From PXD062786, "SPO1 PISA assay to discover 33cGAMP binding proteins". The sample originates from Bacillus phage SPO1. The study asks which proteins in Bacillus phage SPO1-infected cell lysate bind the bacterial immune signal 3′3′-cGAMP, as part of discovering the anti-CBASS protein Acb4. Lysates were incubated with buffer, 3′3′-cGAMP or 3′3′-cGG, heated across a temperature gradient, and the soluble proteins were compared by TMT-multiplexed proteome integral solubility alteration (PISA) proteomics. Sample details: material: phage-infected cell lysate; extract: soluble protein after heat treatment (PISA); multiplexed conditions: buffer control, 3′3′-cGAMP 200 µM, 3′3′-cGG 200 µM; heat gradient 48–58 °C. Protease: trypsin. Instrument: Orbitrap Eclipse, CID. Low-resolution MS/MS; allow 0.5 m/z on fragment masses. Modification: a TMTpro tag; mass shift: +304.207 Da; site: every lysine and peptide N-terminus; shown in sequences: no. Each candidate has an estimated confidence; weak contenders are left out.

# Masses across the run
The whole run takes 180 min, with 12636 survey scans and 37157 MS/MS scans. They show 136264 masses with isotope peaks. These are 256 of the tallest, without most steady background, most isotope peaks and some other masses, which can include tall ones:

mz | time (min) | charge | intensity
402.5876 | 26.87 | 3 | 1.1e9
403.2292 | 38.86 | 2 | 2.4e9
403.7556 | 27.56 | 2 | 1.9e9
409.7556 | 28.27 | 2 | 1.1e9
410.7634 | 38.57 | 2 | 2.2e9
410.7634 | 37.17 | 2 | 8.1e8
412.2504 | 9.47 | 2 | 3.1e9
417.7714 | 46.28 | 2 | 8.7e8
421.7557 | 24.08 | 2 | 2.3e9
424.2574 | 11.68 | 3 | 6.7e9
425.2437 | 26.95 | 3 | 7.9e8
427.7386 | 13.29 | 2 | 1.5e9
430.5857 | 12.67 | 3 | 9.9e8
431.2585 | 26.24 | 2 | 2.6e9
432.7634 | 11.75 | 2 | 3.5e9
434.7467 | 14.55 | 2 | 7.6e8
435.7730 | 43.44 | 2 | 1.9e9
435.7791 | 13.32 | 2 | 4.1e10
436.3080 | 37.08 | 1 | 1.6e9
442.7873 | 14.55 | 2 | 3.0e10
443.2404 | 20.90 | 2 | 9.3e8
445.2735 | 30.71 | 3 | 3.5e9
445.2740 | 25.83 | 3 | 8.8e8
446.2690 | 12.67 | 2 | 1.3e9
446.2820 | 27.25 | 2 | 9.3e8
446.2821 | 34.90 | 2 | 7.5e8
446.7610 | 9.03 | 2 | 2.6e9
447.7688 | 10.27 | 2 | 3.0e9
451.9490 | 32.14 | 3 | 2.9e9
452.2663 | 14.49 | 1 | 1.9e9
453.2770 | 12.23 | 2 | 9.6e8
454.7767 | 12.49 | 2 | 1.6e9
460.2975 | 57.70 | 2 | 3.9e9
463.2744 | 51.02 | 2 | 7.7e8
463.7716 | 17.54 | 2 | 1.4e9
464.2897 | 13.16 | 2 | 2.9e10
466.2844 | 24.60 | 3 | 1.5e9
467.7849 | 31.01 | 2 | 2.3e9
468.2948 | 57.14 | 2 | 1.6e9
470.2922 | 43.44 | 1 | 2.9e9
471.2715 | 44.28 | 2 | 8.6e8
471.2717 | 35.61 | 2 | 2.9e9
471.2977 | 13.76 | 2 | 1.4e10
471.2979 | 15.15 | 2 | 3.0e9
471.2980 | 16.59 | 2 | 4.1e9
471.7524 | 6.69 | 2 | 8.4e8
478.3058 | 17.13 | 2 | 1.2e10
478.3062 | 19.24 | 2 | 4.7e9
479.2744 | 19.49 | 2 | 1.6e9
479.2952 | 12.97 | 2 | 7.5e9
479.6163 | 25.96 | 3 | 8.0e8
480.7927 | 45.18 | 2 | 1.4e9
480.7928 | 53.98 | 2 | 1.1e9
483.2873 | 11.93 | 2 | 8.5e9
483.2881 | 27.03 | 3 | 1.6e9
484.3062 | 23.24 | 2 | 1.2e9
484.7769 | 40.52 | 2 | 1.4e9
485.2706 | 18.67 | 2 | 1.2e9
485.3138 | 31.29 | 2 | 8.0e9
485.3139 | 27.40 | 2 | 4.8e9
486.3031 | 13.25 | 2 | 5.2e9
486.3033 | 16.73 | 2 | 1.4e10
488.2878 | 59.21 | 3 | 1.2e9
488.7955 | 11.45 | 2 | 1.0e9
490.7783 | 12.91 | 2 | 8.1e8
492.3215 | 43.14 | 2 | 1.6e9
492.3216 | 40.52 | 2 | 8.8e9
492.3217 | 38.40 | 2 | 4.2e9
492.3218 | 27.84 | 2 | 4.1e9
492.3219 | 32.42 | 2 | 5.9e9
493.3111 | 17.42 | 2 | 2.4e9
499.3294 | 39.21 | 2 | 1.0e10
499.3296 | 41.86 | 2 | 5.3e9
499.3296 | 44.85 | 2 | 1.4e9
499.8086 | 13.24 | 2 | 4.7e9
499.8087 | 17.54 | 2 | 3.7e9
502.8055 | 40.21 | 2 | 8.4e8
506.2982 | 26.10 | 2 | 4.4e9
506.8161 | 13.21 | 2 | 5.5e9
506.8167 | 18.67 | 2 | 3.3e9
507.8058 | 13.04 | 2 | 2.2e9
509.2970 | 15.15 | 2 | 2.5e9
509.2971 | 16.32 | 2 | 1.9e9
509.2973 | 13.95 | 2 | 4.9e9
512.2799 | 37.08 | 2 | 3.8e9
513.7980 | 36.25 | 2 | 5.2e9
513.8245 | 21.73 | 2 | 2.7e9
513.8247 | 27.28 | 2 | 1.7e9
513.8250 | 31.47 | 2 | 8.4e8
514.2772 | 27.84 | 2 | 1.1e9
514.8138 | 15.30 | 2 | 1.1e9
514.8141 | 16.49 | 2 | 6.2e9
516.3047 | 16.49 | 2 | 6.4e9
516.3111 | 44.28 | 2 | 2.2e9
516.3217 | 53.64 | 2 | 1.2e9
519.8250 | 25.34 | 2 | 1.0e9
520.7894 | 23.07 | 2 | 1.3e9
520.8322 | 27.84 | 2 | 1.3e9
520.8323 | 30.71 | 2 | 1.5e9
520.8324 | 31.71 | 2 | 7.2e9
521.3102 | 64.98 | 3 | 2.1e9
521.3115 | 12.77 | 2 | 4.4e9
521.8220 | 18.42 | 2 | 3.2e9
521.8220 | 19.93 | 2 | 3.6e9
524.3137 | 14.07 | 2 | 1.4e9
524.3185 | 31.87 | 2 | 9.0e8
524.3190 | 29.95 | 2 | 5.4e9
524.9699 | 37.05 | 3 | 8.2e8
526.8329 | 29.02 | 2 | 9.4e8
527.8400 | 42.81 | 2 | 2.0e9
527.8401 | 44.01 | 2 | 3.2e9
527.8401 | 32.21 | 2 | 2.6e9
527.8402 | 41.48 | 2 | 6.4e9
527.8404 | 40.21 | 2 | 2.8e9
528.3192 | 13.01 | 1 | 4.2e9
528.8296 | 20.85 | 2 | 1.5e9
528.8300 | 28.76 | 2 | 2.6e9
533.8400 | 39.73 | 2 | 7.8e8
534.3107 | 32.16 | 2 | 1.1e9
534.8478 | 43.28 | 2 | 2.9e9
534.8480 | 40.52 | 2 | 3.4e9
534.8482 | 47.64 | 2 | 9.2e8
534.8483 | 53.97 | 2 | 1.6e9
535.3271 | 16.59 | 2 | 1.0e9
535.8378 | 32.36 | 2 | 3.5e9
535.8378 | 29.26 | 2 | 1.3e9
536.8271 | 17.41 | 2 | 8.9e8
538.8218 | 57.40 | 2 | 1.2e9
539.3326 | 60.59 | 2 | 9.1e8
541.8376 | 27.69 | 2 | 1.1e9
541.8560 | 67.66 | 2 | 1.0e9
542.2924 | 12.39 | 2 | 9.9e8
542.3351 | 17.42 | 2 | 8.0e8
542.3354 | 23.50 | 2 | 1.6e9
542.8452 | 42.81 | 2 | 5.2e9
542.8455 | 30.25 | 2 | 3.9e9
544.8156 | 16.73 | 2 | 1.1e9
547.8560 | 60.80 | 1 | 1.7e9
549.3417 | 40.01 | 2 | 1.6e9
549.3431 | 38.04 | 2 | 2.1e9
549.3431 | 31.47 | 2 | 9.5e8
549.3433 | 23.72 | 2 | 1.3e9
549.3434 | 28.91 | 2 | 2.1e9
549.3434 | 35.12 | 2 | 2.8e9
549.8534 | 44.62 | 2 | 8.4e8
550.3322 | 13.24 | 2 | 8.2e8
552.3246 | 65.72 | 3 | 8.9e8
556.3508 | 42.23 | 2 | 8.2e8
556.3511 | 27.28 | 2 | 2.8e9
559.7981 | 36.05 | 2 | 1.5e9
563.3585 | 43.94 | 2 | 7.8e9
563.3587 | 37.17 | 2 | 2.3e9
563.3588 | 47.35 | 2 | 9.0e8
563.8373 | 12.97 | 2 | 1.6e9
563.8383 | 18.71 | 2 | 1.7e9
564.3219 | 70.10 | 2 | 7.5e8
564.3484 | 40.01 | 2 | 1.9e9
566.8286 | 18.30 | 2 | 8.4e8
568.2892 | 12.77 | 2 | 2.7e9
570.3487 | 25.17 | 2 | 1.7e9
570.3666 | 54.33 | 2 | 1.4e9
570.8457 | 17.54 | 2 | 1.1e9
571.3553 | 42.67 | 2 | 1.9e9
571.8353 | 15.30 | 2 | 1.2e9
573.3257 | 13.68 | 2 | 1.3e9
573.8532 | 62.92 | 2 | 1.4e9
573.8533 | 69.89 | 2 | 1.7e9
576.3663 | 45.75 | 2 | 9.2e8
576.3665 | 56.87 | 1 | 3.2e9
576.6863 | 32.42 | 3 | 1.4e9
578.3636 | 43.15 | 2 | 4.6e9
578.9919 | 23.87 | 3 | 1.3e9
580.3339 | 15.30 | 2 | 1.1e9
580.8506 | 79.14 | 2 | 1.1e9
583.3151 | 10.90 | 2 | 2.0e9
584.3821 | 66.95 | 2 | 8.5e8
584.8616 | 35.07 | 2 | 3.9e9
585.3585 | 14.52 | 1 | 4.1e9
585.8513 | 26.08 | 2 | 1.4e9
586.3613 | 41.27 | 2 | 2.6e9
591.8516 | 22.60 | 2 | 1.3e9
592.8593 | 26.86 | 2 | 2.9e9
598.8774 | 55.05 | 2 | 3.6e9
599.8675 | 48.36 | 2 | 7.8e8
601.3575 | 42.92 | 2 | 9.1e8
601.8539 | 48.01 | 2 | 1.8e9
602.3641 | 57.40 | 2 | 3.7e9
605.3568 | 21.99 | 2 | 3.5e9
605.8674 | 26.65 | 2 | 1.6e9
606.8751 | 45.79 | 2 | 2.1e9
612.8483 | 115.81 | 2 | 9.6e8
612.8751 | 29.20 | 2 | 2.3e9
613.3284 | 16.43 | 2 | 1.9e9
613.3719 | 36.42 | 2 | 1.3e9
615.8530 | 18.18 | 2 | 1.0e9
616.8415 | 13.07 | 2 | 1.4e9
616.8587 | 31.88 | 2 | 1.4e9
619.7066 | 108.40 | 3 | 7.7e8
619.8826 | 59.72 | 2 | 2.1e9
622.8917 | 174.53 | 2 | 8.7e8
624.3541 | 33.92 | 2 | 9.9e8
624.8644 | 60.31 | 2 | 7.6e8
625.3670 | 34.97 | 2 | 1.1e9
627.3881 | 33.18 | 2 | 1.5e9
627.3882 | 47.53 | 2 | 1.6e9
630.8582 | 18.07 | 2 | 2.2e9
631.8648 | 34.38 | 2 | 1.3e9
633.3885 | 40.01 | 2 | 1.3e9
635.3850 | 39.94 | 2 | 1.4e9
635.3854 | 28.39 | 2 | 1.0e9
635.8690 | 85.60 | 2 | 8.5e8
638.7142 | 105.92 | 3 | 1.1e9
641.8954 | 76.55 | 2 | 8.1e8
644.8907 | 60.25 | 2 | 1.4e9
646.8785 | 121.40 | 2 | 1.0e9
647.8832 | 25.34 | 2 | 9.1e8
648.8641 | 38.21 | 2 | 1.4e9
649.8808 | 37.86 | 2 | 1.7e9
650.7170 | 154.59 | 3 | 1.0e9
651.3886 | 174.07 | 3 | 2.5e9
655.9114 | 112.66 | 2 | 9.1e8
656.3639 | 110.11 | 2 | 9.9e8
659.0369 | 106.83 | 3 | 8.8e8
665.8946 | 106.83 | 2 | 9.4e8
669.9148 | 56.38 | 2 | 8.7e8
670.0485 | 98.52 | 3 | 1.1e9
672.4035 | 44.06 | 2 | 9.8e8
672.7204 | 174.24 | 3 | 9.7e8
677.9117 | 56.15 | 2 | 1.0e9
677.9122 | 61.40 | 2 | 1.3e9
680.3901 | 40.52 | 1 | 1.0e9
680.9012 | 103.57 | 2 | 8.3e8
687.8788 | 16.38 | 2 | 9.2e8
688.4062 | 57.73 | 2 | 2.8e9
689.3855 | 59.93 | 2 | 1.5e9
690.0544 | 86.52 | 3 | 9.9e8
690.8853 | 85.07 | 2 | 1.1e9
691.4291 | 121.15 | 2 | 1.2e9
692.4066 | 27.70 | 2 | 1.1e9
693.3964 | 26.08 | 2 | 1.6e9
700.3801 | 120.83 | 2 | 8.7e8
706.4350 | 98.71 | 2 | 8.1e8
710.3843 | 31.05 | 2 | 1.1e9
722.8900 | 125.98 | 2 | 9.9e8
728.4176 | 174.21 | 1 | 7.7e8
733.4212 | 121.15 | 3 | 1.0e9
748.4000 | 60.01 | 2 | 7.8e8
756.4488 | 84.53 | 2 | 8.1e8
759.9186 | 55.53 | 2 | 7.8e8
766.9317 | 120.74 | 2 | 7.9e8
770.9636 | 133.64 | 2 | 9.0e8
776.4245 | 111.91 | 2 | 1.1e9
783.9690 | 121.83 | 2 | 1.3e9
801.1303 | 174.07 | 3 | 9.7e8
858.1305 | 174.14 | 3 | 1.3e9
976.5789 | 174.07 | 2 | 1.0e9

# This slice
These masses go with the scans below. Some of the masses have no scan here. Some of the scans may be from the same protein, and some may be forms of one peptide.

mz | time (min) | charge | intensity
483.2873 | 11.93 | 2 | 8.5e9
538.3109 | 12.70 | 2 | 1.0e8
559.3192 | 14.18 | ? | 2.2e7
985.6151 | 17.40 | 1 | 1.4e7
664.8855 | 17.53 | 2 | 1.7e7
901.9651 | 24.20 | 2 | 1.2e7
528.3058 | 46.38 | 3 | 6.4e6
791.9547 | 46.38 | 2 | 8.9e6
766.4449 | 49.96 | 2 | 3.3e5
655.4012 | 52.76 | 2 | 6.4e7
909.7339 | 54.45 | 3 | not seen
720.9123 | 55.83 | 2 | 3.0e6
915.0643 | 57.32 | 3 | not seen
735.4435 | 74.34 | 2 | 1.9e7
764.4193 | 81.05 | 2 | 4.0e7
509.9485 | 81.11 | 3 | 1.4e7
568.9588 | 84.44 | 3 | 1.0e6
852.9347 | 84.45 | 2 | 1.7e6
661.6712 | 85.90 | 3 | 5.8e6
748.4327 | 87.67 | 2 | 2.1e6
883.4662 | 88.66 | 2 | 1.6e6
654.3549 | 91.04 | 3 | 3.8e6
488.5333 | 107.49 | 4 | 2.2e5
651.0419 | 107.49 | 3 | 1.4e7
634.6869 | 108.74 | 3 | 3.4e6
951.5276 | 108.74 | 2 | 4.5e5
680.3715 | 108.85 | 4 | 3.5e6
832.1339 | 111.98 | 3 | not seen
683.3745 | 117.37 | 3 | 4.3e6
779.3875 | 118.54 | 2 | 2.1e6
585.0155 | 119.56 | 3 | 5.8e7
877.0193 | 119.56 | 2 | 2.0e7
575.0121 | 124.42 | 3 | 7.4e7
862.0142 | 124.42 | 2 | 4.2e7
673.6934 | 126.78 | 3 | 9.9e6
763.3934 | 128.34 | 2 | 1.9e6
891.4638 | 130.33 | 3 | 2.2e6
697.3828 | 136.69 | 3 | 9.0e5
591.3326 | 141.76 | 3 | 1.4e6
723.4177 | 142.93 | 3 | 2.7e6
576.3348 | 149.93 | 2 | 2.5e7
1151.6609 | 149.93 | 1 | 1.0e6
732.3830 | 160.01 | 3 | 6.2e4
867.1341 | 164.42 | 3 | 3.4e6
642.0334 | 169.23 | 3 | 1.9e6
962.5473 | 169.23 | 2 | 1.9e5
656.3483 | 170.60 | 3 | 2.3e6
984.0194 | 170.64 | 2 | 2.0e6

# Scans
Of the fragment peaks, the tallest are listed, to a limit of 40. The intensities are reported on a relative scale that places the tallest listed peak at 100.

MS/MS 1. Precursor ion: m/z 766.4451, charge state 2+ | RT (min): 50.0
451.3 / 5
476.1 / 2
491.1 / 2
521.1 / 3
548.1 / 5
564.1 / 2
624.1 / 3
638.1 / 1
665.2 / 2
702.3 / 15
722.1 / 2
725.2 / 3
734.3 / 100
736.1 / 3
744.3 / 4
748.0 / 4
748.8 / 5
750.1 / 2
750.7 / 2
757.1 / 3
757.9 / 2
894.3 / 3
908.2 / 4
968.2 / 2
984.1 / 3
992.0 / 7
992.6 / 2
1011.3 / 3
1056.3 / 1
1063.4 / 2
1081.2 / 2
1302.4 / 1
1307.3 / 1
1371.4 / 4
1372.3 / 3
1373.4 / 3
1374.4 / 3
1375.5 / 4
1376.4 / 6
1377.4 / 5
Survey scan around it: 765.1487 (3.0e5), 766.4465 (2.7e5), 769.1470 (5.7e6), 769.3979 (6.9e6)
Top hit: TDTSSATIK
Est. probability: 60%
Interpreted peaks:
y1	451.3
b2	521.1
y2	564.1
y7	1011.3
b8	1081.2

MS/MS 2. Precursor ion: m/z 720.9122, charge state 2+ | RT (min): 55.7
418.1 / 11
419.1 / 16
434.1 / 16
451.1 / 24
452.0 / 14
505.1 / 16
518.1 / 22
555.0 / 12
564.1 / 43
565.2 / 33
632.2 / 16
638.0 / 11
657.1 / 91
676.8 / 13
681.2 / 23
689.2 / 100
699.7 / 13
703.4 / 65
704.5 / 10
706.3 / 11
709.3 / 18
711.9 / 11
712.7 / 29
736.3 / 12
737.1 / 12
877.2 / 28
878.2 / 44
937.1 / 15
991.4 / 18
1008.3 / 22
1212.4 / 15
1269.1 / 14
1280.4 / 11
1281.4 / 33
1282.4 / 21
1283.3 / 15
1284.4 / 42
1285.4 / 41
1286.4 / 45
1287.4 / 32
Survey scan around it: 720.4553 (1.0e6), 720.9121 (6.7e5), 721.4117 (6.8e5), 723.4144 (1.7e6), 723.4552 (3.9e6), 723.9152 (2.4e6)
Top hit: EAAEGDLK
Est. probability: 90%
Interpreted peaks:
b1	434.1
y1	451.1
b2	505.1
y2	564.1
precursor-18^2	711.9
y4	736.3
b6	877.2

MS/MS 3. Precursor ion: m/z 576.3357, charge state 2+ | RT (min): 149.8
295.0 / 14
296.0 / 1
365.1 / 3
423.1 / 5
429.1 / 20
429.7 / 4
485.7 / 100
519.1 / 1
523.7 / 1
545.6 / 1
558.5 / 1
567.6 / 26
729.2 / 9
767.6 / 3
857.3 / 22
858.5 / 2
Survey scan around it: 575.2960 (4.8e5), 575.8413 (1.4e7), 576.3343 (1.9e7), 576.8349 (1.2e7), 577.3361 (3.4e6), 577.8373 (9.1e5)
Top hit: VDPIQLY
Est. probability: 95%
Interpreted peaks:
y2	295.0
y3	423.1
b4	729.2
b5	857.3
b5+i	858.5

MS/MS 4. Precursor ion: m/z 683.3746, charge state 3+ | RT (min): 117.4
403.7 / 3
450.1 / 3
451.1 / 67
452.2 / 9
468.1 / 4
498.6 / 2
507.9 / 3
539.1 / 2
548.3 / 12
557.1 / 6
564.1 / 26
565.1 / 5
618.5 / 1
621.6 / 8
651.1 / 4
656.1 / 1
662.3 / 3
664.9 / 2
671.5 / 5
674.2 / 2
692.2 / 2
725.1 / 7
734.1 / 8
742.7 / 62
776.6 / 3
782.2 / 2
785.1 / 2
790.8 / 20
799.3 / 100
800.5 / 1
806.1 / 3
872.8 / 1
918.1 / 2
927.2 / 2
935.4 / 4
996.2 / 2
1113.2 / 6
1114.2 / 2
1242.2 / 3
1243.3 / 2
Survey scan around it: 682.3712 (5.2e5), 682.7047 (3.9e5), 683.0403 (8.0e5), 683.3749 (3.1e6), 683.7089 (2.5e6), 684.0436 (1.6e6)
Top hit: SFSVSDSVENQIK
Est. probability: 99%
Interpreted peaks:
y4^2	403.7
y1	451.1
y1+i	452.2
y5^2	468.1
b8-18^2	548.3
b8^2	557.1
y2	564.1
y2+i	565.1
b9^2	621.6
y9^2	662.3
b4	725.1
b11-18^2 or b11-17^2	734.1
b11^2	742.7
b12-18^2 or b12-17^2	790.8
b12^2	799.3
y4	806.1
b6	927.2
y5	935.4
b8	1113.2
b8+i	1114.2
b9	1242.2
b9+i	1243.3

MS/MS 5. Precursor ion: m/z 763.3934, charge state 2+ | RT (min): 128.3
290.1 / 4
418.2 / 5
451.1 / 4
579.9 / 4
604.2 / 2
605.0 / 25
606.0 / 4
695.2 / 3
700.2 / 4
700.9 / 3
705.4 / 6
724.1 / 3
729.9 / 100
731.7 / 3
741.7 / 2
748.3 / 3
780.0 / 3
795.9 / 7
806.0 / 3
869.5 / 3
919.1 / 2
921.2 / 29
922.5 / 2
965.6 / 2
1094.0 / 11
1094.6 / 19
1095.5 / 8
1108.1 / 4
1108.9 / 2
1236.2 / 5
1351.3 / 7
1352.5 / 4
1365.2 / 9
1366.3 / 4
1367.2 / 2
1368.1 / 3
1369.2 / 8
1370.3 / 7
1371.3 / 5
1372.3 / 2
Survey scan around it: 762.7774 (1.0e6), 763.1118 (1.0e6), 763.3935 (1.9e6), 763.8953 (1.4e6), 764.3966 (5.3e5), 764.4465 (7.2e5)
Top hit: LSSITDWEDR
Est. probability: 99%
Interpreted peaks:
y2	290.1
y4	605.0
y4+i	606.0
b4	705.4
b6	921.2
y9	1108.1
y9+i	1108.9
b8	1236.2
b9	1351.3
b9+i	1352.5

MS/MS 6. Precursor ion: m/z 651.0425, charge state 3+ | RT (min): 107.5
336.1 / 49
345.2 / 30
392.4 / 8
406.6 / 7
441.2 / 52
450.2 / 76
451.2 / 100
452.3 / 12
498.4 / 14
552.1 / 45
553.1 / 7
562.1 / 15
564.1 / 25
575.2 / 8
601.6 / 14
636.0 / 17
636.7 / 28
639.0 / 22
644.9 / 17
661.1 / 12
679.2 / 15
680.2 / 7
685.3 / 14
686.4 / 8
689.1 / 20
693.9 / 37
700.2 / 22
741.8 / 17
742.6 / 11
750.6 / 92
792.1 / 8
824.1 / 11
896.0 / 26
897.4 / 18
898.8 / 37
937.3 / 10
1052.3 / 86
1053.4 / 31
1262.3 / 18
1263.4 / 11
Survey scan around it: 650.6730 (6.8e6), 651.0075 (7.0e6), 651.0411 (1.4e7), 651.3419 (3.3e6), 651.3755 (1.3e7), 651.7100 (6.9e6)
Top hit: QEVYLDPIHTK
Est. probability: 99%
Interpreted peaks:
y3^2	345.2
y5-18^2	441.2
y5^2	450.2
y1	451.2
y1+i	452.3
y2	552.1
y2+i	553.1
b2	562.1
y7^2	564.1
b7^2	575.2
y8-18^2	636.7
precursor-18^3	644.9
b3	661.1
y3	689.1
b9^2	700.2
b10-18^2	741.8
b10^2	750.6
b4	824.1
b5	937.3
b6	1052.3
b6+i	1053.4
b8	1262.3
b8+i	1263.4

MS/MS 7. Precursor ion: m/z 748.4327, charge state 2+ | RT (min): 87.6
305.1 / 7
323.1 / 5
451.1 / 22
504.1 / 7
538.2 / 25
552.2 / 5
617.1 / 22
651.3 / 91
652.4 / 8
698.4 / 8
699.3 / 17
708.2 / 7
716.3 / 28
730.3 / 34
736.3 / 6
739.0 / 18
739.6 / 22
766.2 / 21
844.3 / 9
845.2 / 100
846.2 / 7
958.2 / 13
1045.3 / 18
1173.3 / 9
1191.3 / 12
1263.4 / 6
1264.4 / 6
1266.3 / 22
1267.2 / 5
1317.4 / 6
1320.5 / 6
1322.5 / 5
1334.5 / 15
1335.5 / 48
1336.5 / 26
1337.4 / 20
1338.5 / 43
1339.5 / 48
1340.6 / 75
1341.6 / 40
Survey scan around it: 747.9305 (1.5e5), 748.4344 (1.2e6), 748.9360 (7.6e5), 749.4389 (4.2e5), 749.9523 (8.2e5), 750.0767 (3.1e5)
Top hit: unassigned

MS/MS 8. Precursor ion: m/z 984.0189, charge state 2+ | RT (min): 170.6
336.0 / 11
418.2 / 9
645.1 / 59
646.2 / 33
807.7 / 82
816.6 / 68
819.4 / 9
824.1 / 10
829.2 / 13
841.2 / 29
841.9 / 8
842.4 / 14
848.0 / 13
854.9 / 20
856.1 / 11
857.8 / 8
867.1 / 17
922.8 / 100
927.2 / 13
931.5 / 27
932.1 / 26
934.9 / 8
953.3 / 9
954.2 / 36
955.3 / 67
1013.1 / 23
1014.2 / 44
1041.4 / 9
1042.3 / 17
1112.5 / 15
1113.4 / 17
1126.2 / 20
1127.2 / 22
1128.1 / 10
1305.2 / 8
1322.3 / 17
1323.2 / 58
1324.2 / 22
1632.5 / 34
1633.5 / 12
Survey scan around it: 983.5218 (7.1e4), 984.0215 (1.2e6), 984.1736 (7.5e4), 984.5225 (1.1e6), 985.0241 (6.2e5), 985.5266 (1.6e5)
Top hit: LNIPVISAGM(ox)DTVTES
Est. probability: 90%
Interpreted peaks:
y3	336.0
b1	418.2
b3	645.1
b3+i	646.2
b5-17	824.1
b5	841.2
y8	854.9
y8+i	856.1
b6	954.2
y10	1013.1
b7	1041.4
b8	1112.5
y11	1126.2
y13-17	1305.2
y13	1322.3

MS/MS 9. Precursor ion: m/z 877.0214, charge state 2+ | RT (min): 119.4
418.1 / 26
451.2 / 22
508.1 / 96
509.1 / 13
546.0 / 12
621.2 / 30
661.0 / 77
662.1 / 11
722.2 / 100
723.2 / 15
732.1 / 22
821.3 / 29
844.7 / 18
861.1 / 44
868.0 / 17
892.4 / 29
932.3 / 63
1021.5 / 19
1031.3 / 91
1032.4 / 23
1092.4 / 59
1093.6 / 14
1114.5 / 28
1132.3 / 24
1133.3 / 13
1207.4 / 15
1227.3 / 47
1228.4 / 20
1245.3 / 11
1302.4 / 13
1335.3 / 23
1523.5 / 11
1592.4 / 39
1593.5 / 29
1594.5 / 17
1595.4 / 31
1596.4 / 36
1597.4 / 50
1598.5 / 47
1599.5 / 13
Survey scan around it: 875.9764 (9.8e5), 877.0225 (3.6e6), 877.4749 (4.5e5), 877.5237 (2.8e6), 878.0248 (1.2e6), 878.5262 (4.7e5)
Top hit: LQDAEAVTIGK
Est. probability: 99%
Interpreted peaks:
b1	418.1
y1	451.2
y2	508.1
y2+i	509.1
b2	546.0
y3	621.2
b3	661.0
b3+i	662.1
y4	722.2
y4+i	723.2
b4	732.1
y5	821.3
b5	861.1
precursor-18^2	868.0
y6	892.4
b6	932.3
y7	1021.5
b7	1031.3
b7+i	1032.4
y8	1092.4
y8+i	1093.6
b8-18	1114.5
b8	1132.3
b8+i	1133.3
y9	1207.4
b9	1245.3
b10	1302.4
y10	1335.3

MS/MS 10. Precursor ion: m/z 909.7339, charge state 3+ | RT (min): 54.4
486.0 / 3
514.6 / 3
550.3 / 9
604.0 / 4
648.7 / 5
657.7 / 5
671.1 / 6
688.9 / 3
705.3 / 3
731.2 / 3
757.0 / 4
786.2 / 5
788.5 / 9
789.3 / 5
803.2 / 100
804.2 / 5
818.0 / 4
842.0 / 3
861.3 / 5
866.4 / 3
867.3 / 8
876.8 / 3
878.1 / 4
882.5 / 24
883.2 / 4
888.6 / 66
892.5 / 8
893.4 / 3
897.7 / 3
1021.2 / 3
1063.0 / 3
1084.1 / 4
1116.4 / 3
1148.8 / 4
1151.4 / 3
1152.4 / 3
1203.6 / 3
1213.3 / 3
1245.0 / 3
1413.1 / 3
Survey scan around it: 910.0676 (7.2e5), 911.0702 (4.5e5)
Top hit: IGETHEGASQM(ox)DWM(ox)EQEQER
Est. probability: 98%
Interpreted peaks:
b8^2	550.3
b4	705.3
b12^2	788.5
b16^2	1084.1
y8	1151.4

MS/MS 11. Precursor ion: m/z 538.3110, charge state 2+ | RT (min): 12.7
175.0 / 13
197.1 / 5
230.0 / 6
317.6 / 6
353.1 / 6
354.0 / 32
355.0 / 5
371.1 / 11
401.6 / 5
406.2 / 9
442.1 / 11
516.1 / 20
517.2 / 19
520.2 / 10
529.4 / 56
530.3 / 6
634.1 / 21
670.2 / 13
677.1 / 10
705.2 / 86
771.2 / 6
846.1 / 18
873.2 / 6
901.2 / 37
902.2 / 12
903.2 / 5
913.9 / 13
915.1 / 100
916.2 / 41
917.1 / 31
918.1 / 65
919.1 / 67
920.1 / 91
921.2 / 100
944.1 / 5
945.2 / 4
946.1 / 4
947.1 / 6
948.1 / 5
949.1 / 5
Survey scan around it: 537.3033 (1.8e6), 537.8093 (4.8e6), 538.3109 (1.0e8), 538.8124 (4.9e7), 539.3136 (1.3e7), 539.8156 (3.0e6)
Top hit: TNNAPVR
Est. probability: 99%
Interpreted peaks:
y1	175.0
y3-18	353.1
y3	371.1
b1	406.2
y4	442.1
b2	520.2
precursor-18^2	529.4
b3	634.1
y6	670.2
b4	705.2

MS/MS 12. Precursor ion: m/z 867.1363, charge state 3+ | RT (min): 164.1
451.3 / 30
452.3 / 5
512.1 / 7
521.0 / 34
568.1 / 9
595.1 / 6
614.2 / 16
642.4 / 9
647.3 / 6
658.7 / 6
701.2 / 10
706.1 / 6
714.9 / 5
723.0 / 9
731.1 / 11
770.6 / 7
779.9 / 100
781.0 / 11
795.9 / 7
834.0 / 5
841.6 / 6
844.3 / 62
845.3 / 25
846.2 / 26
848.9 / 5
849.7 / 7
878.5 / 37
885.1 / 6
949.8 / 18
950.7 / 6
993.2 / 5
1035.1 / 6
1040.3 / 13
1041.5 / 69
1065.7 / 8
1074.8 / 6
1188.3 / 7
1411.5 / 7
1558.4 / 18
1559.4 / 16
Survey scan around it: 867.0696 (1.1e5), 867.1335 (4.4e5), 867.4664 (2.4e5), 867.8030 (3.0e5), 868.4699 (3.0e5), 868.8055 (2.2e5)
Top hit: IEALLPVNEQM(ox)PNESYK
Est. probability: 99%
Interpreted peaks:
y1	451.3
y1+i	452.3
y6^2	521.0
y2	614.2
b9^2	642.4
y8^2	658.7
y3	701.2
b10^2	706.1
y9^2	723.0
b4	731.1
b11-18^2	770.6
b11^2	779.9
b5	844.3
b5+i	845.3
y12^2	878.5
b13^2	885.1
b14^2	949.8
b15^2	993.2
b7	1040.3
y6	1041.5
b16-18^2	1065.7
b16^2	1074.8
y7	1188.3
b10	1411.5
b11	1558.4

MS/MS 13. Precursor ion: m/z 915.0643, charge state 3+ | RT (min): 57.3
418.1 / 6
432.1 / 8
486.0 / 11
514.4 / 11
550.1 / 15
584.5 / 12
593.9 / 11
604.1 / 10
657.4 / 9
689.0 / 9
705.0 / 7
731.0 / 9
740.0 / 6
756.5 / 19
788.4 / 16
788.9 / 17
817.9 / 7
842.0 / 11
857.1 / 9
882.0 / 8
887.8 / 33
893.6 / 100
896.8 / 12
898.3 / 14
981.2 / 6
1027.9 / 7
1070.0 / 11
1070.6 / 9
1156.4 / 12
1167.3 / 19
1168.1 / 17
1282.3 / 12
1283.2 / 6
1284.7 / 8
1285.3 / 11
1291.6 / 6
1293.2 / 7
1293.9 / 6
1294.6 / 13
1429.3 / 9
Compared with scan 10, this peptide measures about 15.99 Da heavier. Shared peaks include that scan's b4, b8^2 and b12^2. Moved by the same mass: scan 10's y8 to 1167.3.
Top hit: IGETHEGASQM(ox)DWM(diox)EQEQER
Est. probability: 60%
Other candidates: IGETHEGASQM(ox)DW(diox)MEQEQER, probability 30%
Interpreted peaks, assuming the first:
b1	418.1
y3	432.1
b6^2	486.0
b7^2	514.4
b8^2	550.1
b9^2	593.9
b3	604.1
b10^2	657.4
y5	689.0
b4	705.0
b11^2	731.0
b12^2	788.9
y6	817.9
b5	842.0
b13^2	882.0
y7	981.2
b15^2	1027.9
y17^2	1070.6
b17^2	1156.4
y8	1167.3
y8+i	1168.1
y9	1282.3
y9+i	1283.2
b19^2	1285.3
y10	1429.3

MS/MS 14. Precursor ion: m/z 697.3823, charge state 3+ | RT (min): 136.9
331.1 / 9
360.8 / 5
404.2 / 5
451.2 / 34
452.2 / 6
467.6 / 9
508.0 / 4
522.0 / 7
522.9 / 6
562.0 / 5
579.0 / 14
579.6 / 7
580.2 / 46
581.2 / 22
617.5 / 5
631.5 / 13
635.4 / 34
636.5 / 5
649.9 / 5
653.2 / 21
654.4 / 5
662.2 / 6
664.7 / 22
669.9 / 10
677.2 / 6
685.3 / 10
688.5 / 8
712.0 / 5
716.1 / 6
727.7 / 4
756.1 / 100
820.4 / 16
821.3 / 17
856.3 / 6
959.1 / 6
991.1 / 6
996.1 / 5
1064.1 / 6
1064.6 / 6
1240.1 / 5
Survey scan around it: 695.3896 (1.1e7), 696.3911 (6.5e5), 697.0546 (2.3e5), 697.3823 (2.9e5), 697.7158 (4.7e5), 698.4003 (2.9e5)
Top hit: ISEM(ox)M(ox)DIIQIEK
Est. probability: 90%
Interpreted peaks:
y1	451.2
y1+i	452.2
y5^2	467.6
b6^2	522.0
b7^2	579.0
y2	580.2
y2+i	581.2
b8^2	635.4
b10^2	756.1
b11^2	820.4
y4	821.3

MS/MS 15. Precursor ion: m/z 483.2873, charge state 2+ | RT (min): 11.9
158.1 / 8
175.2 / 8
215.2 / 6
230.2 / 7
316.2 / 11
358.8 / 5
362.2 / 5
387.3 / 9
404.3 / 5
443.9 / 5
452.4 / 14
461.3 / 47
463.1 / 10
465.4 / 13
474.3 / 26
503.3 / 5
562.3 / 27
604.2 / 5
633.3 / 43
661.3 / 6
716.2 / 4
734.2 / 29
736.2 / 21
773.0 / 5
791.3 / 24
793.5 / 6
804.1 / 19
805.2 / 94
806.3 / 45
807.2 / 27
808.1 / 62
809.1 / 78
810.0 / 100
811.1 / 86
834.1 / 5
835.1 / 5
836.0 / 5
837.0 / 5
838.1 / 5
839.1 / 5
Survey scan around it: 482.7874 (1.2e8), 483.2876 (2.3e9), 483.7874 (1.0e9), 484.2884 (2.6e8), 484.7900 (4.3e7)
Top hit: GTVATGR
Est. probability: 99%
Interpreted peaks:
y1	175.2
y3-17	316.2
b1	362.2
y4	404.3
b2	463.1
precursor-18^2	474.3
y5	503.3
b3	562.3
y6	604.2
b4	633.3
b5-18	716.2
b5	734.2
b6	791.3

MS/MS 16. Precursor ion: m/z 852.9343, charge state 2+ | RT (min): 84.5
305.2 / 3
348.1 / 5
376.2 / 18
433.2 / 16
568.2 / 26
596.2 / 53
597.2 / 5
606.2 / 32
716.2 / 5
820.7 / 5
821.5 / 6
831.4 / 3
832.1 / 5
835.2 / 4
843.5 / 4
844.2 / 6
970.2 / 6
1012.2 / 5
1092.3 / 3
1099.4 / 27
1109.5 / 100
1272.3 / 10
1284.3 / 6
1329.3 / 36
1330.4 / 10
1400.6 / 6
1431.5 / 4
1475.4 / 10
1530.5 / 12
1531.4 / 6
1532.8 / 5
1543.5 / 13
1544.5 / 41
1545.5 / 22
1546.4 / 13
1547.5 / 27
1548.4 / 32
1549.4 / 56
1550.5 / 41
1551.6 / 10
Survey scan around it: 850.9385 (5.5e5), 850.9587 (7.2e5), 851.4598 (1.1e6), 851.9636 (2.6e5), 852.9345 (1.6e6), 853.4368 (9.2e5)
Top hit: AGYPYNEGQFVR
Est. probability: 99%
Interpreted peaks:
a1	348.1
b1	376.2
b2	433.2
a3	568.2
b3	596.2
b3+i	597.2
y5	606.2
y7-18	831.4
y7-17	832.1
b6	970.2
y8	1012.2
y9-17	1092.3
b7	1099.4
y9	1109.5
y10	1272.3
b9	1284.3
y11	1329.3
y11+i	1330.4
b10	1431.5
b11	1530.5
b11+i	1531.4

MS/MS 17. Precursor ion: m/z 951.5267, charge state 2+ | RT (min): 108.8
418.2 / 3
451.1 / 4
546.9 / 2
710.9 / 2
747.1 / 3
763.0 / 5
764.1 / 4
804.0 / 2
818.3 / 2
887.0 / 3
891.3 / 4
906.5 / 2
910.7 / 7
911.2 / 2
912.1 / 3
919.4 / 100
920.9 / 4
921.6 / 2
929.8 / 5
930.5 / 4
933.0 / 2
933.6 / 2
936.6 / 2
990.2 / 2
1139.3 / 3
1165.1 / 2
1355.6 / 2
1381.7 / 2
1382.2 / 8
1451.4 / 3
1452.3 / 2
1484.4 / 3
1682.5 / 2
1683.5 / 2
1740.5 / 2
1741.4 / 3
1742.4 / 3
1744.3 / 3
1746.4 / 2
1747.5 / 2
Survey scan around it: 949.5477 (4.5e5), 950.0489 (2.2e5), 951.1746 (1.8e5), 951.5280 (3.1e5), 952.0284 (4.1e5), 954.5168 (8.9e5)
Top hit: IETDNISNLM(ox)K
Est. probability: 90%
Interpreted peaks:
b1	418.2
y1	451.1
b2	546.9
b4	763.0
y5	912.1
b6	990.2
y7	1139.3
b10	1451.4
b10+i	1452.3
y10	1484.4

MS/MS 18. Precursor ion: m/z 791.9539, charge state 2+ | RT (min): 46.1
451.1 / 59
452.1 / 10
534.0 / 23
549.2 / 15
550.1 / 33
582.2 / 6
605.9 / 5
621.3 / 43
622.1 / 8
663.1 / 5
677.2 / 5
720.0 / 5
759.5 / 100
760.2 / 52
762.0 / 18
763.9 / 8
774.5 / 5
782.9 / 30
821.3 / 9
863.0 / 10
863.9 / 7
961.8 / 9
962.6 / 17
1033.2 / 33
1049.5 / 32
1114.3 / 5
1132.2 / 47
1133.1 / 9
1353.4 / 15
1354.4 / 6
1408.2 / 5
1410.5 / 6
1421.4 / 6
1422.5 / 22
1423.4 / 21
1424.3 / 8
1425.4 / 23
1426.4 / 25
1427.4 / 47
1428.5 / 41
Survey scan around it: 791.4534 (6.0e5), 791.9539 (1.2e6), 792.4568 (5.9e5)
Top hit: NDNNTVAVK
Est. probability: 99%
Interpreted peaks:
y1	451.1
y1+i	452.1
b2	534.0
y2	550.1
y3	621.3
y3+i	622.1
b4	762.0
precursor-18^2	782.9
y5	821.3
b5	863.0
b7	1033.2
y7	1049.5
b8-18	1114.3
b8	1132.2
b8+i	1133.1

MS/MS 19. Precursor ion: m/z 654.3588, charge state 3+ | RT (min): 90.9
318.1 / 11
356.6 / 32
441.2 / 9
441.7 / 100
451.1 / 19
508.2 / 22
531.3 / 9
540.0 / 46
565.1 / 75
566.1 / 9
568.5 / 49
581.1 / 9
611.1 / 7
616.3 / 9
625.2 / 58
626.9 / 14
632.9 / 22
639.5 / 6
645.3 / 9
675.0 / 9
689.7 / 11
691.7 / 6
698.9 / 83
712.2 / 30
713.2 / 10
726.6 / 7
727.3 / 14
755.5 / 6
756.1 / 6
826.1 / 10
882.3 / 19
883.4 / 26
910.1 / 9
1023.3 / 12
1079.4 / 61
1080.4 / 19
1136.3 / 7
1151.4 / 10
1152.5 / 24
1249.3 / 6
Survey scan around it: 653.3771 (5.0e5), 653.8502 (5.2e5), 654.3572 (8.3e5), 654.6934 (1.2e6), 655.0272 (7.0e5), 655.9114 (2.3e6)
Top hit: YTQEGPVGLM(ox)GGK
Est. probability: 99%
Interpreted peaks:
y4^2	356.6
y6^2	441.7
y1	451.1
y2	508.2
b7-18^2 or y8-17^2	531.3
b7^2 or y8^2	540.0
y3	565.1
y3+i	566.1
b8^2 or y9^2	568.5
b9-18^2	616.3
b9^2	625.2
y10^2	632.9
b10-18^2	689.7
b10^2	698.9
y4	712.2
y4+i	713.2
b11^2	727.3
b12^2	756.1
y6	882.3
b5	883.4
b7	1079.4
b7+i	1080.4
b8	1136.3
b9	1249.3

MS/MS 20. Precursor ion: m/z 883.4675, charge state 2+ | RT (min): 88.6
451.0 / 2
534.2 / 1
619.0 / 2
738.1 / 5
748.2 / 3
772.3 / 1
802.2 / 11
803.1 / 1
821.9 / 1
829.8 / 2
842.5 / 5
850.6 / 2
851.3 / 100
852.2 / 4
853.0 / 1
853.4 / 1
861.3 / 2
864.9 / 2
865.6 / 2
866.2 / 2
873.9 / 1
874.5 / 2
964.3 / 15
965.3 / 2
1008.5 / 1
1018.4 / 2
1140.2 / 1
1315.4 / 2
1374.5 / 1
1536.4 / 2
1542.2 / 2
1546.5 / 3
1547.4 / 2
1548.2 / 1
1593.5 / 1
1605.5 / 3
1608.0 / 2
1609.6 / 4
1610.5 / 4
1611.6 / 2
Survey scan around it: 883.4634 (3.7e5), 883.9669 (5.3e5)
Top hit: SLNETDGFM(ox)K
Est. probability: 35%
Interpreted peaks:
y1	451.0
b4	748.2
y4	802.2
y4+i	803.1
precursor-18^2	874.5
b6	964.3
b6+i	965.3
b9	1315.4

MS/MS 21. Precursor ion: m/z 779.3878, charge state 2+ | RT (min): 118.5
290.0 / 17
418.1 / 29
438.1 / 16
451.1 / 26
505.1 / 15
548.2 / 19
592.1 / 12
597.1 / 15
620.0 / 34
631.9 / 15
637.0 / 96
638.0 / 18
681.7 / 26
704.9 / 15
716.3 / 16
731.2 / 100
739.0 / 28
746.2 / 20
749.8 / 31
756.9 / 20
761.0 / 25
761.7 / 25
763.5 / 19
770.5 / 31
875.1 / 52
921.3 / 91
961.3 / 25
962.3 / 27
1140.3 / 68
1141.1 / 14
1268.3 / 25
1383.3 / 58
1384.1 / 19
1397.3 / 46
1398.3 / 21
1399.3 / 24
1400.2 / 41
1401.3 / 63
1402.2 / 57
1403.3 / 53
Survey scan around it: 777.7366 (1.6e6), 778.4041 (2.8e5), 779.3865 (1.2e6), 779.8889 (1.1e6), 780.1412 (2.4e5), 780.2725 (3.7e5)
Compared with scan 5, the neutral mass is about 31.99 Da heavier. The peaks in common include that scan's b6 and y2. Moved by the same mass: scan 5's b8 to 1268.3, y4 to 637.0, y9 to 1140.3.
Top hit: LSSITDW(diox)EDR
Est. probability: 85%
Interpreted peaks:
y2	290.0
b1	418.1
b2	505.1
b3	592.1
y4-17	620.0
y4	637.0
y4+i	638.0
precursor-18^2	770.5
b6	921.3
y9	1140.3
y9+i	1141.1
b8	1268.3

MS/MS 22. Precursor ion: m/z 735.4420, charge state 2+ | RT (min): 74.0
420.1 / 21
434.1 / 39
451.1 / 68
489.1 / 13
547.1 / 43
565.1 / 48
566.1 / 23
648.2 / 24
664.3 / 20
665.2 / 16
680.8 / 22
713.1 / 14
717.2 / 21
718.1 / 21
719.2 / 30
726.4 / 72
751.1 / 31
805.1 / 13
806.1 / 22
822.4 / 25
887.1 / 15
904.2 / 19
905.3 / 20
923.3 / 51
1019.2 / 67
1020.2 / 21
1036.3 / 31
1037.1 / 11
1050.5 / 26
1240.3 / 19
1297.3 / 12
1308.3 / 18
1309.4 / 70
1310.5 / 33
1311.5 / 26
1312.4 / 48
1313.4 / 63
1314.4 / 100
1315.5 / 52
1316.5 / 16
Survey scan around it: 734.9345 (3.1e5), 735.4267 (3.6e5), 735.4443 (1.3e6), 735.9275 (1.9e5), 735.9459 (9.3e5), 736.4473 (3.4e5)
Top hit: EITASVNK
Est. probability: 99%
Interpreted peaks:
b1	434.1
y1	451.1
b2	547.1
y2	565.1
y2+i	566.1
b3	648.2
y3	664.3
b4	719.2
precursor-18^2	726.4
y4	751.1
b5	806.1
y5	822.4
b6	905.3
y6	923.3
b7	1019.2
b7+i	1020.2
y7	1036.3

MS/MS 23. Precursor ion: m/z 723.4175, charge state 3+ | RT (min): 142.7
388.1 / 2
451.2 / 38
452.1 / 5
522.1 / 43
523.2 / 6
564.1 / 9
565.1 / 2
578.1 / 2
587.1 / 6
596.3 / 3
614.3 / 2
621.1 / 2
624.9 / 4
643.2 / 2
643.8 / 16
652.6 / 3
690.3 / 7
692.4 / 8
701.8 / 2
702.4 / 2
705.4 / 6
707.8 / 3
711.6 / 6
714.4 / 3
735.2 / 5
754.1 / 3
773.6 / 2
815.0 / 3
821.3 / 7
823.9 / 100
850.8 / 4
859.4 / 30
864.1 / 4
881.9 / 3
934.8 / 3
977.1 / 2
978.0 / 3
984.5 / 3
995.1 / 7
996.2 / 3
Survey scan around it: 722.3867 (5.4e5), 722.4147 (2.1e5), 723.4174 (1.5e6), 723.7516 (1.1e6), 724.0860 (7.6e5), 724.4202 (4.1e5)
Top hit: AAALAEGTTTLENVAK
Est. probability: 90%
Interpreted peaks:
y1	451.2
y1+i	452.1
y2	522.1
y2+i	523.2
b10^2	596.3
b11-18^2	643.8
b5	702.4
y4	735.2
b14^2	823.9
b15^2	859.4

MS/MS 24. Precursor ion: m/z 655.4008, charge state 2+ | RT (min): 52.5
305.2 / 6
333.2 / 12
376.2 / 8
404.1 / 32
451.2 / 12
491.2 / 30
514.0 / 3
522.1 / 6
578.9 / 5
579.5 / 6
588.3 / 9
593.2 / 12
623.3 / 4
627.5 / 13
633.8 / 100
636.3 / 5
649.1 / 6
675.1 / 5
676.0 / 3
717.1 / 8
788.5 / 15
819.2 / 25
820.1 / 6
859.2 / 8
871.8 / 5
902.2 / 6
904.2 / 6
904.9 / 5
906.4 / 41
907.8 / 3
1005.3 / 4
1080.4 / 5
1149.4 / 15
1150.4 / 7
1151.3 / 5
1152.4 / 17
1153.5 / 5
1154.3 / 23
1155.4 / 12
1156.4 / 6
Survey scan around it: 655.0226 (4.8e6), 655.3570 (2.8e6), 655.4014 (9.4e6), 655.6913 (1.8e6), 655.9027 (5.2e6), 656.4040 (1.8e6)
Top hit: VSPEAAK
Est. probability: 99%
Interpreted peaks:
a1	376.2
b1	404.1
y1	451.2
b2	491.2
y2	522.1
b3	588.3
y3	593.2
b4	717.1
b5	788.5
y5	819.2
y5+i	820.1
b6	859.2
y6	906.4

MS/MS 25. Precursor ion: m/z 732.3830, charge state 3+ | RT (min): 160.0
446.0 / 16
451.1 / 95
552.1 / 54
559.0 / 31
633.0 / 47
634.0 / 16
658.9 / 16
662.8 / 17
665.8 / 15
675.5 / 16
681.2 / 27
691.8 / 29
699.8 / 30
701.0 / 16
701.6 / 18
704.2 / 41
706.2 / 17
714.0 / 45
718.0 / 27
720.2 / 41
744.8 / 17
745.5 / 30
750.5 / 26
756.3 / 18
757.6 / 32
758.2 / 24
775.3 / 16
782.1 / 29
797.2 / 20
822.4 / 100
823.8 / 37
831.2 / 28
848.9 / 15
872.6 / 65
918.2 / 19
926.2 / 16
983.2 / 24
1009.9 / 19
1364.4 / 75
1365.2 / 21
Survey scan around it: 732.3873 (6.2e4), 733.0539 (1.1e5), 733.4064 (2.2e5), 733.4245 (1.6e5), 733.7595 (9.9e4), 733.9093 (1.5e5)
Top hit: DGAYAIDFEDLETK
Est. probability: 90%
Interpreted peaks:
y1	451.1
y2	552.1
y3	681.2
b10^2	701.6
b11^2	757.6
b5	782.1
b12^2	822.4
b13^2	872.6

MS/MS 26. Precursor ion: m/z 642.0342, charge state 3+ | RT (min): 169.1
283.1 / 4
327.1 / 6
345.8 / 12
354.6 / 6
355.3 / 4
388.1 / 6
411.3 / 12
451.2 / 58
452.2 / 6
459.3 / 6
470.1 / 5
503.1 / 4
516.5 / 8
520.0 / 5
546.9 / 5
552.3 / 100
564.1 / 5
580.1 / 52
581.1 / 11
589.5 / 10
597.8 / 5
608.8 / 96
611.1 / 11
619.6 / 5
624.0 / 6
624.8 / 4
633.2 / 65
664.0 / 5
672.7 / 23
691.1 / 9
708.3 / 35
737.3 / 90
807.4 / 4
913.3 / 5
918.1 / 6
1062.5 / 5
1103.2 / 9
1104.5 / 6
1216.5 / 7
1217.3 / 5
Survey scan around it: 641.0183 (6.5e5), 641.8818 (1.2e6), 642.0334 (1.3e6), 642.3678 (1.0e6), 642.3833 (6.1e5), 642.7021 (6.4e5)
Top hit: LEEIENALQEK
Est. probability: 99%
Interpreted peaks:
y3^2	354.6
y4^2	411.3
y1	451.2
y1+i	452.2
b6^2	516.5
b7^2	552.3
y2	580.1
y2+i	581.1
b8^2	608.8
b9^2	672.7
y3-17	691.1
y3	708.3
b10^2	737.3
b7	1103.2
b8	1216.5
b8+i	1217.3

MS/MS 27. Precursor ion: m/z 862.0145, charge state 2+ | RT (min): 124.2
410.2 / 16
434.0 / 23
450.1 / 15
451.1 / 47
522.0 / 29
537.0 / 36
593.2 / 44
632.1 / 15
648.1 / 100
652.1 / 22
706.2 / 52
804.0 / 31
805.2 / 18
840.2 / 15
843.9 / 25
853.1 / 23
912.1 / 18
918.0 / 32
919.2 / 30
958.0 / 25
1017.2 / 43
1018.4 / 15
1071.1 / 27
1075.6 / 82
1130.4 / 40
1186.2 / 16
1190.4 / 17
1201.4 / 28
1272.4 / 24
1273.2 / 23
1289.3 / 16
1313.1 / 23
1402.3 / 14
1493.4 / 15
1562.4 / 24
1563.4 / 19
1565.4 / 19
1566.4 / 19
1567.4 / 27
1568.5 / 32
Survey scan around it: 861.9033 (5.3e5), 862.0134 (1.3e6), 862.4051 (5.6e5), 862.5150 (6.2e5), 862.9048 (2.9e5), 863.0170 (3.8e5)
Top hit: EVDGVNVLAAK
Est. probability: 99%
Interpreted peaks:
b1	434.0
y1	451.1
y2	522.0
y3	593.2
b3	648.1
y4	706.2
b5	804.0
precursor-18^2	853.1
b6	918.0
b7	1017.2
y8	1075.6
b8	1130.4
y9	1190.4
b9	1201.4
b10	1272.4
y10	1289.3

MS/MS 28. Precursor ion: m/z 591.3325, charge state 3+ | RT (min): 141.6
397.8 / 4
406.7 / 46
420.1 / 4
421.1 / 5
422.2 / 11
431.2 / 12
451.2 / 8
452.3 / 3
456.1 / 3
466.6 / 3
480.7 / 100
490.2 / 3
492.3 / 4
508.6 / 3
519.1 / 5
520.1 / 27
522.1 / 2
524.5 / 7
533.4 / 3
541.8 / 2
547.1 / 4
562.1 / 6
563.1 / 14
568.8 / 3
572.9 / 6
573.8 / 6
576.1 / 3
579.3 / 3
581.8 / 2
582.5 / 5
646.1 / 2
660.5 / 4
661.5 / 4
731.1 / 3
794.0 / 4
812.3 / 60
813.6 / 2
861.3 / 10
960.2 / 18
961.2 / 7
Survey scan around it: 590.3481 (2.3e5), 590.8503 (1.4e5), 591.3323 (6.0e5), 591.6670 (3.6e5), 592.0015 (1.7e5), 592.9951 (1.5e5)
Top hit: IDLSQVPTGDPLGR
Est. probability: 60%
Interpreted peaks:
y8^2	406.7
b5^2	431.2
y9^2	456.1
b6^2	480.7
y10^2 or b7-18^2	520.1
b3	646.1
y8	812.3
b5	861.3
b6	960.2
b6+i	961.2

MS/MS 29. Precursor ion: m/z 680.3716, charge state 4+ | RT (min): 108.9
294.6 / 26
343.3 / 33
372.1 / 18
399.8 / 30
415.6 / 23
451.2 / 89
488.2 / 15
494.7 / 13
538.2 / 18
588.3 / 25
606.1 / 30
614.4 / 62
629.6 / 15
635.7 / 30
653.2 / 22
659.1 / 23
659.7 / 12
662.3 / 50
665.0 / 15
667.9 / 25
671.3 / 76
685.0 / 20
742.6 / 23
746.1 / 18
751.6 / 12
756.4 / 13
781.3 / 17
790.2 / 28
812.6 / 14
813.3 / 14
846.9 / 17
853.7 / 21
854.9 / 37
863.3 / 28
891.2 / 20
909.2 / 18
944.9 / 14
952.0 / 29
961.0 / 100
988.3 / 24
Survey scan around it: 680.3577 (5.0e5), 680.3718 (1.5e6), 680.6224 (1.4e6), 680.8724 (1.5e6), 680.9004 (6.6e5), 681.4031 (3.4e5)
Top hit: TTVHSYTNDQQILDLPHK
Est. probability: 99%
Interpreted peaks:
y3^2	343.3
b4^2	372.1
y4^2	399.8
b5^2	415.6
y1	451.2
y2	588.3
b3	606.1
b9^2	662.3
y4-17 or b11-18^2	781.3
b11^2	790.2
b12^2	846.9
y12^2	863.3
y13^2	944.9
b14-18^2	952.0
b14^2	961.0
y14^2	988.3

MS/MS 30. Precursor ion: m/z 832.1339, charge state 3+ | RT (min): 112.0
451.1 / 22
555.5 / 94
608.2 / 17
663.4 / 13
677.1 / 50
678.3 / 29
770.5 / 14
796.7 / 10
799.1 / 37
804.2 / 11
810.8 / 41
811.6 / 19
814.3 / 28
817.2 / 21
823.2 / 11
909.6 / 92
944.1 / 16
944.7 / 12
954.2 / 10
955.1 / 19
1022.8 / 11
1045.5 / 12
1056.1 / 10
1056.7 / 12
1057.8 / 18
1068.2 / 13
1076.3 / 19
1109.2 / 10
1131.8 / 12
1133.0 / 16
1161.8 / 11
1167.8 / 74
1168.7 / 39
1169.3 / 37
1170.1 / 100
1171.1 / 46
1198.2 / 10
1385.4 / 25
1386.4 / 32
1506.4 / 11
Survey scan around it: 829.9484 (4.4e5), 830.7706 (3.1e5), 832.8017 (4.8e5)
Top hit: TSDFAEITTDKPEK
Est. probability: 99%
Interpreted peaks:
y1	451.1
y4^2	555.5
b3	608.2
y6^2	663.4
y3	677.1
y3+i	678.3
y8^2	770.5
b11^2	909.6
y11^2	944.1
b6	955.1
b13^2	1022.8
y13^2	1045.5
b7	1068.2
b8	1169.3
b10	1385.4

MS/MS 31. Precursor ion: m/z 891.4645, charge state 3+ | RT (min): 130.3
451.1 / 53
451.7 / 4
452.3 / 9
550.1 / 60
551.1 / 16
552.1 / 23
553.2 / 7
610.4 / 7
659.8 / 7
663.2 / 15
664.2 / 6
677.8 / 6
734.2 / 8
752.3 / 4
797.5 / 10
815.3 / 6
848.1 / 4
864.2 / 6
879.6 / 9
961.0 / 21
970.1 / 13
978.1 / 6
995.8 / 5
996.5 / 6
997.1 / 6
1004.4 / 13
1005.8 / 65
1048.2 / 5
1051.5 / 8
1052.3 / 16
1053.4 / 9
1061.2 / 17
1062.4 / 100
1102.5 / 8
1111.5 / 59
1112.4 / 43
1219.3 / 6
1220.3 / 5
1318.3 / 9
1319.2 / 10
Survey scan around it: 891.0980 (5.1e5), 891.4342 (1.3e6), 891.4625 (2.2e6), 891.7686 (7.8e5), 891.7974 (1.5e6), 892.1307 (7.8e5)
Top hit: NAAADQTGWVQM(ox)TDEAIVK
Est. probability: 90%
Interpreted peaks:
y1	451.1
y2	550.1
y2+i	551.1
b10^2	659.8
y3	663.2
y3+i	664.2
y9^2	677.8
y4	734.2
b12^2	797.5
b15-18^2	961.0
b15^2	970.1
b16^2	1005.8
b17^2 or y7-17	1062.4
b18-18^2	1102.5
b18^2	1111.5
b9	1219.3
b9+i	1220.3
b10	1318.3

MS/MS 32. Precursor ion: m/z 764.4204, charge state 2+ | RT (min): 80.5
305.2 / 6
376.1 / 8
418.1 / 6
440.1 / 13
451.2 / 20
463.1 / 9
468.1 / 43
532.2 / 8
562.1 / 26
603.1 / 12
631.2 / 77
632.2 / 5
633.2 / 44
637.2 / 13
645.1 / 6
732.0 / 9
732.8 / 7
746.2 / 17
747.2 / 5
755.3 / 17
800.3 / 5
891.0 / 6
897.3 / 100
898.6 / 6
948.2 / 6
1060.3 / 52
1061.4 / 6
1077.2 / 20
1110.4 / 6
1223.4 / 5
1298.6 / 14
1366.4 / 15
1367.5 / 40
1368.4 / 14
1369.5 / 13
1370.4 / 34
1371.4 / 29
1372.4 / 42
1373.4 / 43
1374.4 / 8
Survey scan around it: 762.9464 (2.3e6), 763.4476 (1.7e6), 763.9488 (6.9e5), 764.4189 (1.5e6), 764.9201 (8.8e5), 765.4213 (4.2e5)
Top hit: YYPYGEK
Est. probability: 99%
Interpreted peaks:
a1	440.1
y1	451.2
b1	468.1
y2-18	562.1
a2	603.1
b2	631.2
b2+i	632.2
y3	637.2
precursor-18^2	755.3
y4	800.3
y5	897.3
b5	948.2
y6	1060.3
y6+i	1061.4
b6	1077.2

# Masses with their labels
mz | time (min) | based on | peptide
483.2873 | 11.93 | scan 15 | GTVATGR
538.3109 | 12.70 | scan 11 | TNNAPVR
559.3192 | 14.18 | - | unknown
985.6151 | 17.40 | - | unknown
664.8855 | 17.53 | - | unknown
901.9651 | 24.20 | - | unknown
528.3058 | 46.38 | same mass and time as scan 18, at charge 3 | NDNNTVAVK
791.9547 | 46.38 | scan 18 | NDNNTVAVK
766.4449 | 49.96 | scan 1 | TDTSSATIK (uncertain)
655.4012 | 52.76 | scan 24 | VSPEAAK
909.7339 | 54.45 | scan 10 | IGETHEGASQM(ox)DWM(ox)EQEQER
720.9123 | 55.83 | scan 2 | EAAEGDLK
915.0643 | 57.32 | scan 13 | IGETHEGASQM(ox)DWM(diox)EQEQER (site uncertain)
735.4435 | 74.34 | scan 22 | EITASVNK
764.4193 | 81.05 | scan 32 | YYPYGEK
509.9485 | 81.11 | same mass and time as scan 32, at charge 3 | YYPYGEK
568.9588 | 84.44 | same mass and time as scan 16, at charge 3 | AGYPYNEGQFVR
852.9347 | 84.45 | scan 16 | AGYPYNEGQFVR
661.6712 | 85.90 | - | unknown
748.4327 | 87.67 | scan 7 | unknown
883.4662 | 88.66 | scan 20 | SLNETDGFM(ox)K (only a guess)
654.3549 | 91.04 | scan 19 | YTQEGPVGLM(ox)GGK
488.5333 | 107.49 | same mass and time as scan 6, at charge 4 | QEVYLDPIHTK
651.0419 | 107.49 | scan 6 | QEVYLDPIHTK
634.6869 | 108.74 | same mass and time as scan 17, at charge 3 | IETDNISNLM(ox)K
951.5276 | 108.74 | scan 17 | IETDNISNLM(ox)K
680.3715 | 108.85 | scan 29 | TTVHSYTNDQQILDLPHK
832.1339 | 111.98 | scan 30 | TSDFAEITTDKPEK
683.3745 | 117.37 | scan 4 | SFSVSDSVENQIK
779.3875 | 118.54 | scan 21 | LSSITDW(diox)EDR
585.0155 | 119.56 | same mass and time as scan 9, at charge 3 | LQDAEAVTIGK
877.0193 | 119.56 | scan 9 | LQDAEAVTIGK
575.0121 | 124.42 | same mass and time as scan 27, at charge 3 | EVDGVNVLAAK
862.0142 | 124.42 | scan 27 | EVDGVNVLAAK
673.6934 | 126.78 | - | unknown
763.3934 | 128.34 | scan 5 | LSSITDWEDR
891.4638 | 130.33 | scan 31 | NAAADQTGWVQM(ox)TDEAIVK
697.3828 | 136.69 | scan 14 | ISEM(ox)M(ox)DIIQIEK
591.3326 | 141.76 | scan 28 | IDLSQVPTGDPLGR (uncertain)
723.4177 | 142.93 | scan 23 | AAALAEGTTTLENVAK
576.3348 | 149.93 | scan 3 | VDPIQLY
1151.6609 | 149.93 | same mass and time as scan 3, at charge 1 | VDPIQLY
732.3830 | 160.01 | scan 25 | DGAYAIDFEDLETK
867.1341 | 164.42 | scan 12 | IEALLPVNEQM(ox)PNESYK
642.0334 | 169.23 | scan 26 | LEEIENALQEK
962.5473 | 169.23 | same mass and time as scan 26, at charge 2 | LEEIENALQEK
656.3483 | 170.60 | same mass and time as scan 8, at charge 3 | LNIPVISAGM(ox)DTVTES
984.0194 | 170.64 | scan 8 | LNIPVISAGM(ox)DTVTES